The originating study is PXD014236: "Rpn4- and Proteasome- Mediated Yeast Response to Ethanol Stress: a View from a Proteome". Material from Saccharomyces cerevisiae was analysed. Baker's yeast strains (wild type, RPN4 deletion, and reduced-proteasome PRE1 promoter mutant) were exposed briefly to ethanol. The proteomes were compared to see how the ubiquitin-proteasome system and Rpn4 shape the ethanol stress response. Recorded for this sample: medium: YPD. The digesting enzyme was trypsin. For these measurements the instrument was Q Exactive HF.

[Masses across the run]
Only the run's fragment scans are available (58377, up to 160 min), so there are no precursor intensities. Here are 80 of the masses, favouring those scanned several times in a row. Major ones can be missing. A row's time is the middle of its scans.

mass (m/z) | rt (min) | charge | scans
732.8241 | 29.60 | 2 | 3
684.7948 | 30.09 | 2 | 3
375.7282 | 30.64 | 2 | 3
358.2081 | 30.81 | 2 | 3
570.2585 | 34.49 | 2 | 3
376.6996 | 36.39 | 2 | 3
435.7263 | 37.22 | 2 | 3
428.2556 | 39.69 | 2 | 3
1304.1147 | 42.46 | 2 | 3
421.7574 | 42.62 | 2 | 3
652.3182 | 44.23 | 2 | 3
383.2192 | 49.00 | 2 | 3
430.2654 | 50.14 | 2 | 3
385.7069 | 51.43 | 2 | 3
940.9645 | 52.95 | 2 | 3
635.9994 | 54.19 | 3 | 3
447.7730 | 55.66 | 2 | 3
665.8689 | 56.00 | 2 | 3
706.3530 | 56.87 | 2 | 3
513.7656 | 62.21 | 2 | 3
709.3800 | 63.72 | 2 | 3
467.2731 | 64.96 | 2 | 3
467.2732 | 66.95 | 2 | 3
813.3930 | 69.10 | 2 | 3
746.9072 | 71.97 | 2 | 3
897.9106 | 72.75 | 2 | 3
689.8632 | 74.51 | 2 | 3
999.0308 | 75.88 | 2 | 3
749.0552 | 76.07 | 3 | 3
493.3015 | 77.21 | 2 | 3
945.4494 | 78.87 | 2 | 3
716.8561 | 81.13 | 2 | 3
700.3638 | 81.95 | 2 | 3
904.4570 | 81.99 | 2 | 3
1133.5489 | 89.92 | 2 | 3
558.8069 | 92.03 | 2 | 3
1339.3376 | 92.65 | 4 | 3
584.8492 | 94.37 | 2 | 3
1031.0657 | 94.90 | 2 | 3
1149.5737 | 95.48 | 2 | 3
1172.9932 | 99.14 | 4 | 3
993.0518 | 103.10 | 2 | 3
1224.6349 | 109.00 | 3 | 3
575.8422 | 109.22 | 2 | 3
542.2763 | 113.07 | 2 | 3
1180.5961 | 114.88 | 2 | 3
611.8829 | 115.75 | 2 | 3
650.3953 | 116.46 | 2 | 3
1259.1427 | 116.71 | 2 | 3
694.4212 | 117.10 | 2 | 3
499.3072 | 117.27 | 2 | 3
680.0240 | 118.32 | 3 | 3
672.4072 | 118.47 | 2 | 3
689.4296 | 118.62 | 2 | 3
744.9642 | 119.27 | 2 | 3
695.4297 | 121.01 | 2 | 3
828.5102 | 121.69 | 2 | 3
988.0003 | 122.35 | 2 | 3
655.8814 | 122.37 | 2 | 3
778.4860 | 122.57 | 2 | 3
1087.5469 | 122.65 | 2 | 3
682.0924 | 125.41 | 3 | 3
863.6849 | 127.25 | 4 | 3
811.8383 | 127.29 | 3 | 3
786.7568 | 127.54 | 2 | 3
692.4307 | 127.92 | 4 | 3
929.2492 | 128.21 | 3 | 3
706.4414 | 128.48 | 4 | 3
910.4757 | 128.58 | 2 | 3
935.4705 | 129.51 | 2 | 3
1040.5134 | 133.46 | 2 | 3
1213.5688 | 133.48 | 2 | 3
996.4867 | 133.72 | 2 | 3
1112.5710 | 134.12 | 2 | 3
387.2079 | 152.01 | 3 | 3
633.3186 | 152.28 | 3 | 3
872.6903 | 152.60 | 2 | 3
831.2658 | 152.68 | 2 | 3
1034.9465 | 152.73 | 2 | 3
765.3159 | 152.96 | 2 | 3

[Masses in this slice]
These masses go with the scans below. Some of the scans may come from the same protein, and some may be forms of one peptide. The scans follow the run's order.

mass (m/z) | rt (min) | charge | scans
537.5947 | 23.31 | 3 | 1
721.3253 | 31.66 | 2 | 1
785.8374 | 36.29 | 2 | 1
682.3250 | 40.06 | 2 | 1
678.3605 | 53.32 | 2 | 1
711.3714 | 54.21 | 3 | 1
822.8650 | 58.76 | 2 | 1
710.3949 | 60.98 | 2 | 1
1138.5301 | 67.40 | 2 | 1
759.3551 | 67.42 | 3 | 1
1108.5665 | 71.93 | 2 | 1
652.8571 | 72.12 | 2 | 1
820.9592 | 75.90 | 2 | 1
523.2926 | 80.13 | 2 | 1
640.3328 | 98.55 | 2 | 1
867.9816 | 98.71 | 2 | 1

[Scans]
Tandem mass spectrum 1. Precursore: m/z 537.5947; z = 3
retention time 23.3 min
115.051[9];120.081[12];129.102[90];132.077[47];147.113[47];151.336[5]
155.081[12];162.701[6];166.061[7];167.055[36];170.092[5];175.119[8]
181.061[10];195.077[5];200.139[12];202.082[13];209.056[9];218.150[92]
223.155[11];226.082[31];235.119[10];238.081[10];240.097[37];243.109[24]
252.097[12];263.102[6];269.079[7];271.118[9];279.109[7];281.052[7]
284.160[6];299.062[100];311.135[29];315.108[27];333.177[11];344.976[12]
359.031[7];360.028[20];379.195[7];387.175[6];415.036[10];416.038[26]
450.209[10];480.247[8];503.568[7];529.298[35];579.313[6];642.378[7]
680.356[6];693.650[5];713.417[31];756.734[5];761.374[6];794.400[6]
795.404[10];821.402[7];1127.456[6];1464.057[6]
Potential peptides: no confident match

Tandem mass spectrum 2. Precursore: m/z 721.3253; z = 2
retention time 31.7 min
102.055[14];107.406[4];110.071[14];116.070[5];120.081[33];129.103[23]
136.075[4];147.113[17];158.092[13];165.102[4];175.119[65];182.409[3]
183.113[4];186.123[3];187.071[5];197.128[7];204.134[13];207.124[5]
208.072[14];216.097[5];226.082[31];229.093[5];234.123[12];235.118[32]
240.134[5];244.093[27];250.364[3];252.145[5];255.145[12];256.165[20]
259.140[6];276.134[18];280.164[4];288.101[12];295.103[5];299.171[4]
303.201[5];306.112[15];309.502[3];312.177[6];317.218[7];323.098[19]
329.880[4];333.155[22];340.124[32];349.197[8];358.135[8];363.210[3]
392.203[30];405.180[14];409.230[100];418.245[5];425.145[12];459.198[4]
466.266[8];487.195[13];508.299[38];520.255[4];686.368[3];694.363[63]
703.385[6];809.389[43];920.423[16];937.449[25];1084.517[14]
Potential peptides:
- ENNFQDGEVPHR, 0.99
Protein: m7GpppN-mRNA hydrolase (DCP2, P53550)
Peak identities:
- a1, 102.06
- imm. H, 110.07
- imm. F, 120.08
- y1-NH3, 158.09
- y1, 175.12
- GE internal, 187.07
- VP internal, 197.13
- PH-CO internal, 207.12
- a2, 216.10
- b2-H2O, 226.08
- NN internal, 229.09
- PH internal, 235.12
- b2, 244.09
- FQ internal, 276.13
- y2, 312.18
- b3-H2O, 340.12
- b3, 358.14
- y3-NH3, 392.20
- y3, 409.23
- b4-H2O, 487.20
- y4, 508.30
- y6, 694.36
- y7, 809.39
- y8-NH3, 920.42
- y8, 937.45
- y9, 1084.52

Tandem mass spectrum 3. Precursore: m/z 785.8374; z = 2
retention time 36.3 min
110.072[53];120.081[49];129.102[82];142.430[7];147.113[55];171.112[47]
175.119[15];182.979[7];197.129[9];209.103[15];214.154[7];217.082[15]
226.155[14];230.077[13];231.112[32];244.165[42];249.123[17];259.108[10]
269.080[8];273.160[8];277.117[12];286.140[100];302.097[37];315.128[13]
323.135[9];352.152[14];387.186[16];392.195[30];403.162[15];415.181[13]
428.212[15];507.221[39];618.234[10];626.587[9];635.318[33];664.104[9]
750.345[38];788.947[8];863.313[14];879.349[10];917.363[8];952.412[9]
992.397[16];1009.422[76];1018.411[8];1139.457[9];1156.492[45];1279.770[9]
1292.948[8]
Potential peptides:
- LGDEFGSDDKDNMK, 0.99
Protein: Phosphoglycerate mutase 2 (GPM2, Q12008)
Peak identities:
- imm. F, 120.08
- y1-H2O, 129.10
- y1, 147.11
- b2, 171.11
- DN internal, 230.08
- EF-CO internal, 249.12
- EF-H2O internal, 259.11
- EF internal, 277.12
- b3, 286.14
- GDE internal, 302.10
- a4, 387.19
- y3, 392.20
- b4, 415.18
- y4, 507.22
- y5, 635.32
- y6, 750.35
- y9-NH3, 992.40
- y9, 1009.42
- y10-NH3, 1139.46
- y10, 1156.49

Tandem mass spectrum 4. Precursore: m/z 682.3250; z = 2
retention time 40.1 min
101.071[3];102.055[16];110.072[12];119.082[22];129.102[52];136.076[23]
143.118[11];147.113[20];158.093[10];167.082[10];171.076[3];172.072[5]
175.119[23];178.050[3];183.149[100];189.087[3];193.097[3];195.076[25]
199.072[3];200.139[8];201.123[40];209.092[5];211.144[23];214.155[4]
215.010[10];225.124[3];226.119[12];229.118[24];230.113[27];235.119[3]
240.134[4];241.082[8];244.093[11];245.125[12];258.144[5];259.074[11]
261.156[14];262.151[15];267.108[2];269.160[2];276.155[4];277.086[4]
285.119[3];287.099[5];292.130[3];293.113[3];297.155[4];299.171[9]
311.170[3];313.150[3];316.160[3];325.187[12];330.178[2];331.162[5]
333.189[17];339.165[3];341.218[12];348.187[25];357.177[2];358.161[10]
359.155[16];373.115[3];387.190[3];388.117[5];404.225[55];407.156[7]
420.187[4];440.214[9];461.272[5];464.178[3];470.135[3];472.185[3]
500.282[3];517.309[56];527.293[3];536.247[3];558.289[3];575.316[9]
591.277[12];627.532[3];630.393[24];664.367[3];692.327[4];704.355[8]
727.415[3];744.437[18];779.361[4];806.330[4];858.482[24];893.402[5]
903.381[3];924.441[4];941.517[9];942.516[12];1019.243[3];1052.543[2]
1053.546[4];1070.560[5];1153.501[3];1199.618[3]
Potential peptides:
- PLNDGYENISNK, 0.99
Protein: m7GpppN-mRNA hydrolase (DCP2, P53550)
Peak identities:
- imm. E, 102.06
- y1-H2O, 129.10
- imm. Y, 136.08
- y1, 147.11
- a2, 183.15
- b2, 211.14
- y2, 261.16
- NDG internal, 287.10
- b3, 325.19
- y3-H2O, 330.18
- y3-NH3, 331.16
- ENI-H2O internal, 339.17
- y3, 348.19
- ENI internal, 357.18
- YEN internal, 407.16
- b4, 440.21
- y4, 461.27
- GYEN internal, 464.18
- y5-NH3, 558.29
- y5, 575.32
- y6, 704.36
- b8, 903.38
- y8, 924.44
- y10, 1153.50

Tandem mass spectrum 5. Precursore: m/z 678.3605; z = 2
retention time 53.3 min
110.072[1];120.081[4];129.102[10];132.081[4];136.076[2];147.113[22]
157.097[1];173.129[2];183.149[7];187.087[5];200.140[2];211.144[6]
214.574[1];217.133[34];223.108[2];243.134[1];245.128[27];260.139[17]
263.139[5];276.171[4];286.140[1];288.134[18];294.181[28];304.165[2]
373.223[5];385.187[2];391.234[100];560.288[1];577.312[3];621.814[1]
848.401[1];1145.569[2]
Potential peptides:
- LPPSLSEVEQEK, 0.90
Protein: Serine/threonine-protein phosphatase 2B catalytic subunit A1 (CNA1, P23287)
Peak identities:
- y1-H2O, 129.10
- y1, 147.11
- a2, 183.15
- b2, 211.14
- y11²⁺, 621.81
- y7, 848.40
- y10, 1145.57

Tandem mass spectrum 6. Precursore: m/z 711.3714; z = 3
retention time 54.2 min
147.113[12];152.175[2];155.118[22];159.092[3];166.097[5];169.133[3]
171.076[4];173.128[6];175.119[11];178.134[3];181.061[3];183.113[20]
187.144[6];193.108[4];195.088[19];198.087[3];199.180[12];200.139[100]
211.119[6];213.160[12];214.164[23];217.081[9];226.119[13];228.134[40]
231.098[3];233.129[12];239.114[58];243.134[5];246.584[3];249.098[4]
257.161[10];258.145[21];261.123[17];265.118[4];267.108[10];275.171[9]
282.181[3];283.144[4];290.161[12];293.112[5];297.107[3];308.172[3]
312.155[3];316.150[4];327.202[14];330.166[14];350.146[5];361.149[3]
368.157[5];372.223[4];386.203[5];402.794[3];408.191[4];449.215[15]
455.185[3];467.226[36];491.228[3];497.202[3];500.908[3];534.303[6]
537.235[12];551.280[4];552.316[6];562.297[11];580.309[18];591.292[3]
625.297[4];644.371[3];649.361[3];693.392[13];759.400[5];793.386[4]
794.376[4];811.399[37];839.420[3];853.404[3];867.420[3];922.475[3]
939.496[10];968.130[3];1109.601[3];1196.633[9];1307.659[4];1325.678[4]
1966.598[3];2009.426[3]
Potential peptides:
- NIVLETHESGIKPYFEQK, 0.99
Protein: 26S proteasome regulatory subunit 8 homolog (RPT6, Q01939)
Peak identities:
- y1, 147.11
- a2, 200.14
- b2, 228.13
- y2-H2O, 257.16
- y2-NH3, 258.15
- y2, 275.17
- b3, 327.20
- ETH-H2O internal, 350.15
- ETH internal, 368.16
- y3-H2O, 386.20
- PYF internal, 408.19
- THES internal, 455.19
- ETHE internal, 497.20
- PYFE internal, 537.24
- y4, 551.28
- y6-H2O, 793.39
- y6-NH3, 794.38
- y6, 811.40
- y7-NH3, 922.48
- y7, 939.50
- y9, 1109.60
- y10, 1196.63
- y11-H2O, 1307.66
- y11, 1325.68

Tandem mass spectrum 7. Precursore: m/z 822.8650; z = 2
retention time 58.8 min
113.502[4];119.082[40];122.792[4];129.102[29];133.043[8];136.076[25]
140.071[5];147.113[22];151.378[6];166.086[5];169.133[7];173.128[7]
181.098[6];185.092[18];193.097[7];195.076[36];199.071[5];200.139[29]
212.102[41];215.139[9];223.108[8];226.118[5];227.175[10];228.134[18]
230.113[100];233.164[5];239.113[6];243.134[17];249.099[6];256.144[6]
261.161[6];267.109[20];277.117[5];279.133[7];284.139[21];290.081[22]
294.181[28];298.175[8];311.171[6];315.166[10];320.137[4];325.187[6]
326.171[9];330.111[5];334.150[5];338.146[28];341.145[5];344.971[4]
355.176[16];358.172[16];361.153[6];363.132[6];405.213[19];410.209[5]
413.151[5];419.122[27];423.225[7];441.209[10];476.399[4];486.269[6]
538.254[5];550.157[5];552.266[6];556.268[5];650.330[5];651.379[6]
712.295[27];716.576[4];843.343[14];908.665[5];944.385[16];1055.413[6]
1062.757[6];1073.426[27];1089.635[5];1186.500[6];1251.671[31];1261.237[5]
Potential peptides:
- TQQTIETMC[+57.0215]EEFK, 0.99
Protein: Phosphoglycerate mutase 2 (GPM2, Q12008)
Peak identities:
- y1-H2O, 129.10
- imm. C(cam), 133.04
- y1, 147.11
- b2-H2O, 212.10
- b2, 230.11
- y2, 294.18
- b3-NH3, 341.15
- b3, 358.17
- y3-H2O, 405.21
- C[+57.0215]EE internal, 419.12
- y3, 423.23
- b4-H2O, 441.21
- y4, 552.27
- y5, 712.30
- y6, 843.34
- y7, 944.39
- y8-H2O, 1055.41
- y8, 1073.43
- y9, 1186.50

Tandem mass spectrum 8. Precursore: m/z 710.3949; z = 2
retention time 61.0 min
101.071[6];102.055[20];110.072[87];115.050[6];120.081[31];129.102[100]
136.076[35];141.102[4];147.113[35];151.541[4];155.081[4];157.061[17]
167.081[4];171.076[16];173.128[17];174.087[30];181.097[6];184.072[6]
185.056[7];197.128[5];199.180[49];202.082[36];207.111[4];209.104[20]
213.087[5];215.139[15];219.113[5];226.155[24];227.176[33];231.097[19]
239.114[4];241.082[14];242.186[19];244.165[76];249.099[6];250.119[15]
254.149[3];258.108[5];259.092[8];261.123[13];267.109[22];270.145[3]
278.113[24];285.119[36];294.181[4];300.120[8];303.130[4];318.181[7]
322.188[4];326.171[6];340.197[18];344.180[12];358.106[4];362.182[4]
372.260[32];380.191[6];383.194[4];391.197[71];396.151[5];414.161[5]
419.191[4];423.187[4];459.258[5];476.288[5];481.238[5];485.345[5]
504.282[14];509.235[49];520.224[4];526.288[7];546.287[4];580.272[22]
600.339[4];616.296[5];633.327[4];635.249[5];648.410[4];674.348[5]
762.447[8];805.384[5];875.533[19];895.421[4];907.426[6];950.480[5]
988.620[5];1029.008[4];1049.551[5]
Potential peptides:
- NSTELLNYLKPK, 0.99
Protein: m7GpppN-mRNA hydrolase (DCP2, P53550)
Peak identities:
- imm. E, 102.06
- y1-H2O, 129.10
- imm. Y, 136.08
- y1, 147.11
- a2, 174.09
- b2-H2O, 184.07
- b2-NH3, 185.06
- b2, 202.08
- y2-H2O, 226.16
- y2, 244.17
- b3-H2O, 285.12
- b3, 303.13
- TEL-H2O internal, 326.17
- TEL internal, 344.18
- y3, 372.26
- LNY internal, 391.20
- b4-H2O, 414.16
- y4, 485.35
- LLNY internal, 504.28
- y5, 648.41
- y6, 762.45
- y7, 875.53
- y8, 988.62

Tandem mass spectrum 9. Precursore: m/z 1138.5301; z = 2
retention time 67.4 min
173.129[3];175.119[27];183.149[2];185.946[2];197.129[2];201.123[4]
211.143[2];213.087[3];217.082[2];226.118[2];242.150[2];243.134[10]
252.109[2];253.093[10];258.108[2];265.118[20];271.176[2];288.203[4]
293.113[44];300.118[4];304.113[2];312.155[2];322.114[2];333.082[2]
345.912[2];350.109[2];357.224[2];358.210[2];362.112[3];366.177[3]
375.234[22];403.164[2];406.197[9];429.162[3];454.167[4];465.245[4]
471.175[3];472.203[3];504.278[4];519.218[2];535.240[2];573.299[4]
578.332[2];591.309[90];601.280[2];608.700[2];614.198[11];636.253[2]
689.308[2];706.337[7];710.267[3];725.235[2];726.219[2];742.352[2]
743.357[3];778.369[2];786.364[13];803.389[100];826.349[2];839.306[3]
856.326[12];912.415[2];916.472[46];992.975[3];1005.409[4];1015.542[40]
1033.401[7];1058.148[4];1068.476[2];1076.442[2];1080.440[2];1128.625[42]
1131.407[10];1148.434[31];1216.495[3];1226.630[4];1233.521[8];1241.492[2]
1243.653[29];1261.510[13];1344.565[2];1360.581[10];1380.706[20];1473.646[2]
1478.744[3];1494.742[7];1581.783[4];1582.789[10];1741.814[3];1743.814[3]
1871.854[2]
Potential peptides:
- YELEC[+57.0215]SNHDIVLPDSESLR, 0.99
Protein: Phosphoglycerate mutase 2 (GPM2, Q12008)
Peak identities:
- SL-CO internal, 173.13
- y1, 175.12
- LP-CO internal, 183.15
- SL internal, 201.12
- LP internal, 211.14
- PD internal, 213.09
- SE internal, 217.08
- EL internal, 243.13
- NH internal, 252.11
- HD internal, 253.09
- a2, 265.12
- y2-NH3, 271.18
- y2, 288.20
- b2, 293.11
- PDS internal, 300.12
- SES internal, 304.11
- y3-H2O, 357.22
- y3-NH3, 358.21
- C[+57.0215]SN internal, 362.11
- HDI internal, 366.18
- y3, 375.23
- LEC[+57.0215] internal, 403.16
- b3, 406.20
- PDSE internal, 429.16
- SNHD internal, 454.17
- HDIV internal, 465.25
- y4, 504.28
- b4, 535.24
- y5-H2O, 573.30
- y5, 591.31
- y6-NH3, 689.31
- y6, 706.34
- y7-NH3, 786.36
- y7, 803.39
- y8, 916.47
- a8, 1005.41
- y9, 1015.54
- b8, 1033.40
- y10, 1128.63
- b9-NH3, 1131.41
- b9, 1148.43
- y11-NH3, 1226.63
- a10, 1233.52
- y11, 1243.65
- b10, 1261.51
- b11, 1360.58
- y12, 1380.71
- y13, 1494.74
- y14, 1581.78
- y15, 1741.81

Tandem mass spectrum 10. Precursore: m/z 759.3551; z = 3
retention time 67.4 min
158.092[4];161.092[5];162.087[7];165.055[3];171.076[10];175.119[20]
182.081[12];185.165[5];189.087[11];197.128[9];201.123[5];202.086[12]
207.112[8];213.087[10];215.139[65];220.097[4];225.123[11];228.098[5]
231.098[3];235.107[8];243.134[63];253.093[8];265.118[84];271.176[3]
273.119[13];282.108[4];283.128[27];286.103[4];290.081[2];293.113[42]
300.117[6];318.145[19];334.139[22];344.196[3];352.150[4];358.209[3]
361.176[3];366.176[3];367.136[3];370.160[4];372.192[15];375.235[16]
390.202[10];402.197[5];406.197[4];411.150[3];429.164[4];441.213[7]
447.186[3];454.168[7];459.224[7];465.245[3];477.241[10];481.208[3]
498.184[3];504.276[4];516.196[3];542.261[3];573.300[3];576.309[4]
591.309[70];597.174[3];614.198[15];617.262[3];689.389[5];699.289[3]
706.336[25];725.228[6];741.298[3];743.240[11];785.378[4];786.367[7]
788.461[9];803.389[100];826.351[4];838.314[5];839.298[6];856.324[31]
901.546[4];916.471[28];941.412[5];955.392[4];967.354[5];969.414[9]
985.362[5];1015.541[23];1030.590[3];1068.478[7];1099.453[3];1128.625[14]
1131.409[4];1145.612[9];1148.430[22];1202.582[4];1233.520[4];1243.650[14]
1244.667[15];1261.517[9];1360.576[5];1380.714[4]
The same neutral mass as scan 9, in a different charge state and at about the same time. The peaks in common include scan 9's y5, y6, y7, y8, y9, y10, y11 and y12.
Potential peptides:
- YELEC[+57.0215]SNHDIVLPDSESLR, 0.99
Protein: Phosphoglycerate mutase 2 (GPM2, Q12008)
Peak identities:
- y1-NH3, 158.09
- y1, 175.12
- SL internal, 201.12
- PD internal, 213.09
- EL-CO internal, 215.14
- EL-H2O internal, 225.12
- EL internal, 243.13
- HD internal, 253.09
- a2, 265.12
- y2-NH3, 271.18
- PDS-H2O internal, 282.11
- EC[+57.0215] internal, 290.08
- b2, 293.11
- PDS internal, 300.12
- y3-NH3, 358.21
- HDI internal, 366.18
- NHD internal, 367.14
- y3, 375.24
- y7²⁺, 402.20
- b3, 406.20
- PDSE internal, 429.16
- SNHD internal, 454.17
- HDIV internal, 465.25
- y4, 504.28
- PDSES internal, 516.20
- y5-H2O, 573.30
- y5, 591.31
- y6, 706.34
- y7-H2O, 785.38
- y7-NH3, 786.37
- y7, 803.39
- y8, 916.47
- y9, 1015.54
- y10, 1128.63
- b9-NH3, 1131.41
- b9, 1148.43
- a10, 1233.52
- y11, 1243.65
- b10, 1261.52
- b11, 1360.58
- y12, 1380.71

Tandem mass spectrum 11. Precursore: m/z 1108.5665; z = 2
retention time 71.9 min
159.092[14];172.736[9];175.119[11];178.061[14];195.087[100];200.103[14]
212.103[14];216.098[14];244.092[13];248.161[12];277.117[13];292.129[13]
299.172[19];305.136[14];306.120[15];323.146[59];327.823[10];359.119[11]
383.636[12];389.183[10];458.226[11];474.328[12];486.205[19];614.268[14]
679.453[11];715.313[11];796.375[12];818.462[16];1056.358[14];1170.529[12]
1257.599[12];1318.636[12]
Potential peptides:
- GHQYQTVIENDISQEILTK, 0.90
Protein: Cell division control protein 1 (CDC1, P40986)
Peak identities:
- b2, 195.09
- SQ internal, 216.10
- EN internal, 244.09
- y2, 248.16
- QY internal, 292.13
- b3-H2O, 305.14
- b3-NH3, 306.12
- b3, 323.15
- END internal, 359.12
- ISQE internal, 458.23
- y4, 474.33
- b4, 486.21
- b5, 614.27
- b6, 715.31
- b7-H2O, 796.38
- y7, 818.46

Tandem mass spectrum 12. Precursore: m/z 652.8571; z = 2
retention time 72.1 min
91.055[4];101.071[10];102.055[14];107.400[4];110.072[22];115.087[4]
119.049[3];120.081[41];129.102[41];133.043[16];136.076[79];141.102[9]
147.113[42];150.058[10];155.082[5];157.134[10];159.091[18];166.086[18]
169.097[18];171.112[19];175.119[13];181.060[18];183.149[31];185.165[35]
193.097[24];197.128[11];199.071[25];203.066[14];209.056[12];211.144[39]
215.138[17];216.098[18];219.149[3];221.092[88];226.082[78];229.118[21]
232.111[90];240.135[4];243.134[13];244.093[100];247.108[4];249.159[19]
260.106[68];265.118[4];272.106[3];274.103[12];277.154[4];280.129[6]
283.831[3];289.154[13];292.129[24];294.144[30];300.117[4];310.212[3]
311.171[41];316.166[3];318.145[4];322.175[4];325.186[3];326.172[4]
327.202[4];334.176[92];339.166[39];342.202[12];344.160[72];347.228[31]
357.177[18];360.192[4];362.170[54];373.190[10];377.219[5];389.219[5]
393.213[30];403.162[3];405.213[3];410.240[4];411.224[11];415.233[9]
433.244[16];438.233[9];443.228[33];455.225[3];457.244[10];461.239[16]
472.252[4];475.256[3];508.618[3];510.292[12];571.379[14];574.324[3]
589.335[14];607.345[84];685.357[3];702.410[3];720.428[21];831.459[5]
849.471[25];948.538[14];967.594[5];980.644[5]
Potential peptides:
- ENLVELPYTVK, 0.99
Protein: tRNA N6-adenosine threonylcarbamoyltransferase (KAE1, P36132)
Peak identities:
- a1, 102.06
- y1-H2O, 129.10
- imm. Y, 136.08
- y1, 147.11
- a2, 216.10
- b2-H2O, 226.08
- b2, 244.09
- NLV internal, 327.20
- b3-H2O, 339.17
- LVE internal, 342.20
- PYT-H2O internal, 344.16
- y3, 347.23
- b3, 357.18
- PYT internal, 362.17
- b4-H2O, 438.23
- PYTV internal, 461.24
- LPYT internal, 475.26
- y4, 510.29
- y5-H2O, 589.34
- y5, 607.35
- y6, 720.43
- y7-H2O, 831.46
- y7, 849.47
- y8, 948.54

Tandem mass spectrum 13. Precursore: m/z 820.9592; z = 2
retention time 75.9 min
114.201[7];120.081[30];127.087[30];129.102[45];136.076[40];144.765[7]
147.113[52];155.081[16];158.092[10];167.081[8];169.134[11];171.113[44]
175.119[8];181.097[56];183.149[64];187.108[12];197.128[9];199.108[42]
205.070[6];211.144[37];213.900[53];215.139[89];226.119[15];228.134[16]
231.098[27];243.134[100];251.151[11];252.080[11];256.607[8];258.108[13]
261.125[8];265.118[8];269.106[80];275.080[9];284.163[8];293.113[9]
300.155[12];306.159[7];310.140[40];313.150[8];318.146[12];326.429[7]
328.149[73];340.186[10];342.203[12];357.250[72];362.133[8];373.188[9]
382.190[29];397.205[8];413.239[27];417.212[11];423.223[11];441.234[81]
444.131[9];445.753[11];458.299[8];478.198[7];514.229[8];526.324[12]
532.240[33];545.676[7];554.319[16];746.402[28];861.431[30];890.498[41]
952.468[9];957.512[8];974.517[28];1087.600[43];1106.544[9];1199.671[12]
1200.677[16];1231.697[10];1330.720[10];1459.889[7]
Potential peptides:
- IPTEILLDNSSTPIK, 0.99
Protein: Uncharacterized globin-like protein YNL234W (YNL234W, P53857)
Peak identities:
- y1-H2O, 129.10
- y1, 147.11
- a2, 183.15
- b2, 211.14
- PTE-H2O internal, 310.14
- PTE internal, 328.15
- LLD internal, 342.20
- y3, 357.25
- a4, 413.24
- b4-H2O, 423.22
- b4, 441.23
- y4, 458.30
- a5, 526.32
- b5, 554.32
- y7, 746.40
- y8, 861.43
- y9, 974.52
- y10, 1087.60
- y11, 1200.68

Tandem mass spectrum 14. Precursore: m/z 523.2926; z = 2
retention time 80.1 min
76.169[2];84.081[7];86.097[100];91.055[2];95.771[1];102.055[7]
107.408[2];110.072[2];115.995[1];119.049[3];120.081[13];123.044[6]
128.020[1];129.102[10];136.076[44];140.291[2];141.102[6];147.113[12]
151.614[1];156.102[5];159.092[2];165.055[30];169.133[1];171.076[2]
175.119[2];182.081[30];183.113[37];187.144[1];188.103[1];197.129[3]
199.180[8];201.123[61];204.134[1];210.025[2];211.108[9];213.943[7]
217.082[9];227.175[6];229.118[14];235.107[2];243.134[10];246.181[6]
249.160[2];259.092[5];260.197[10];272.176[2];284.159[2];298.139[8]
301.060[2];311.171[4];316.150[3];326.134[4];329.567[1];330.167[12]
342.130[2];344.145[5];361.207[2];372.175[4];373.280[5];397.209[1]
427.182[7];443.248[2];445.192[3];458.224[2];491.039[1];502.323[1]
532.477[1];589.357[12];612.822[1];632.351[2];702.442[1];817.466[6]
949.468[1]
Potential peptides:
- EVDLSEILK, 0.99
Protein: Autophagy-related protein 20 (ATG20, Q07528)
Peak identities:
- imm. K-NH3, 84.08
- imm. L/I, 86.10
- a1, 102.06
- y1-H2O, 129.10
- y1, 147.11
- IL-CO internal, 199.18
- a2, 201.12
- b2-H2O, 211.11
- SE internal, 217.08
- IL internal, 227.18
- b2, 229.12
- EI internal, 243.13
- y2, 260.20
- a3, 316.15
- b3-H2O, 326.13
- LSE internal, 330.17
- b3, 344.15
- y3, 373.28
- LSEI internal, 443.25
- DLSE internal, 445.19
- y4, 502.32
- y5, 589.36
- y6, 702.44
- y7, 817.47

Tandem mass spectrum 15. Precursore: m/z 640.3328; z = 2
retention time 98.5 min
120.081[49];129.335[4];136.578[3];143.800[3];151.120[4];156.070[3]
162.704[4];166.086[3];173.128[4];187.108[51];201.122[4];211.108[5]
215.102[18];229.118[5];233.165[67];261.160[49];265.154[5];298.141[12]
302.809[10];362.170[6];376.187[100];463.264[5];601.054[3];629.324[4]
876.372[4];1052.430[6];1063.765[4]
Potential peptides: unknown

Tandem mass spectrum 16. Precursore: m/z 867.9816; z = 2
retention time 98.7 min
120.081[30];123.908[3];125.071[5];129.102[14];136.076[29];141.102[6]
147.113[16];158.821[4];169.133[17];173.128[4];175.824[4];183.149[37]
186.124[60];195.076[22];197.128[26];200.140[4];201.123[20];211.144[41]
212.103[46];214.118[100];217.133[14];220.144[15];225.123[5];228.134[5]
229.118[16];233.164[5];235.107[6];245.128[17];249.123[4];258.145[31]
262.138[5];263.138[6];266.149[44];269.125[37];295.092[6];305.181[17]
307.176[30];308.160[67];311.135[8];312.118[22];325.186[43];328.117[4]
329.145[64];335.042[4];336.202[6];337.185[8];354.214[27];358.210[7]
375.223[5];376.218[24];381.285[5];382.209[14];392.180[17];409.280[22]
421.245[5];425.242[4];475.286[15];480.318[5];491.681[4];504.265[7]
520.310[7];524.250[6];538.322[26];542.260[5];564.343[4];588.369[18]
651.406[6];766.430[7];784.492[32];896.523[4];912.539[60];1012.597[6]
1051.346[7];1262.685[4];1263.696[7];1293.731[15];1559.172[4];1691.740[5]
Potential peptides:
- NVDIPNGIPLVVELDK, 0.95
Protein: Phosphoglycerate mutase 2 (GPM2, Q12008)
Peak identities:
- y1-H2O, 129.10
- y1, 147.11
- a2, 186.12
- b2, 214.12
- y2, 262.14
- PNG internal, 269.13
- b3-H2O, 311.14
- b3-NH3, 312.12
- IPN internal, 325.19
- b3, 329.15
- y3, 375.22
- IPNG internal, 382.21
- PLVV internal, 409.28
- y4, 504.27
- PLVVE internal, 538.32
- PLVVEL internal, 651.41
- y8, 912.54
- y12, 1293.73

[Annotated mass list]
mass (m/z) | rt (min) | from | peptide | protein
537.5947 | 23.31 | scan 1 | no label | -
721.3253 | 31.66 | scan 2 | ENNFQDGEVPHR | DCP2
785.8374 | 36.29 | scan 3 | LGDEFGSDDKDNMK | GPM2
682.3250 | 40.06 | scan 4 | PLNDGYENISNK | DCP2
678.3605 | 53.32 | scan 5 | LPPSLSEVEQEK | CNA1
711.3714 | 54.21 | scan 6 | NIVLETHESGIKPYFEQK | RPT6
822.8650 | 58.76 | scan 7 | TQQTIETMC[+57.0215]EEFK | GPM2
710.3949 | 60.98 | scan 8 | NSTELLNYLKPK | DCP2
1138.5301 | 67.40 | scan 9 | YELEC[+57.0215]SNHDIVLPDSESLR | GPM2
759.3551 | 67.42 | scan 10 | YELEC[+57.0215]SNHDIVLPDSESLR | GPM2
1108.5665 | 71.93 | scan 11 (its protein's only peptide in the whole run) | GHQYQTVIENDISQEILTK | CDC1 (rests on one peptide)
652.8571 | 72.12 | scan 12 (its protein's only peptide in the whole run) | ENLVELPYTVK | KAE1 (rests on one peptide)
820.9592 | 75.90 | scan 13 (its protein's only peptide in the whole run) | IPTEILLDNSSTPIK | YNL234W (rests on one peptide)
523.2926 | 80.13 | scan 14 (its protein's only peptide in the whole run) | EVDLSEILK | ATG20 (rests on one peptide)
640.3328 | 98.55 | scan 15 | no label | -
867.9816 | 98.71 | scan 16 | NVDIPNGIPLVVELDK | GPM2

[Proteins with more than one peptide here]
- Scans 2, 4 and 8: 3 peptides of m7GpppN-mRNA hydrolase (DCP2, P53550). These scans cover residues 662-673 and 868-891 of its 970 residues.
- Scans 3, 7, 9, 10 and 16: 4 peptides of Phosphoglycerate mutase 2 (GPM2, Q12008). These scans cover residues 74-86, 102-115, 193-211 and 263-278 of its 311 residues.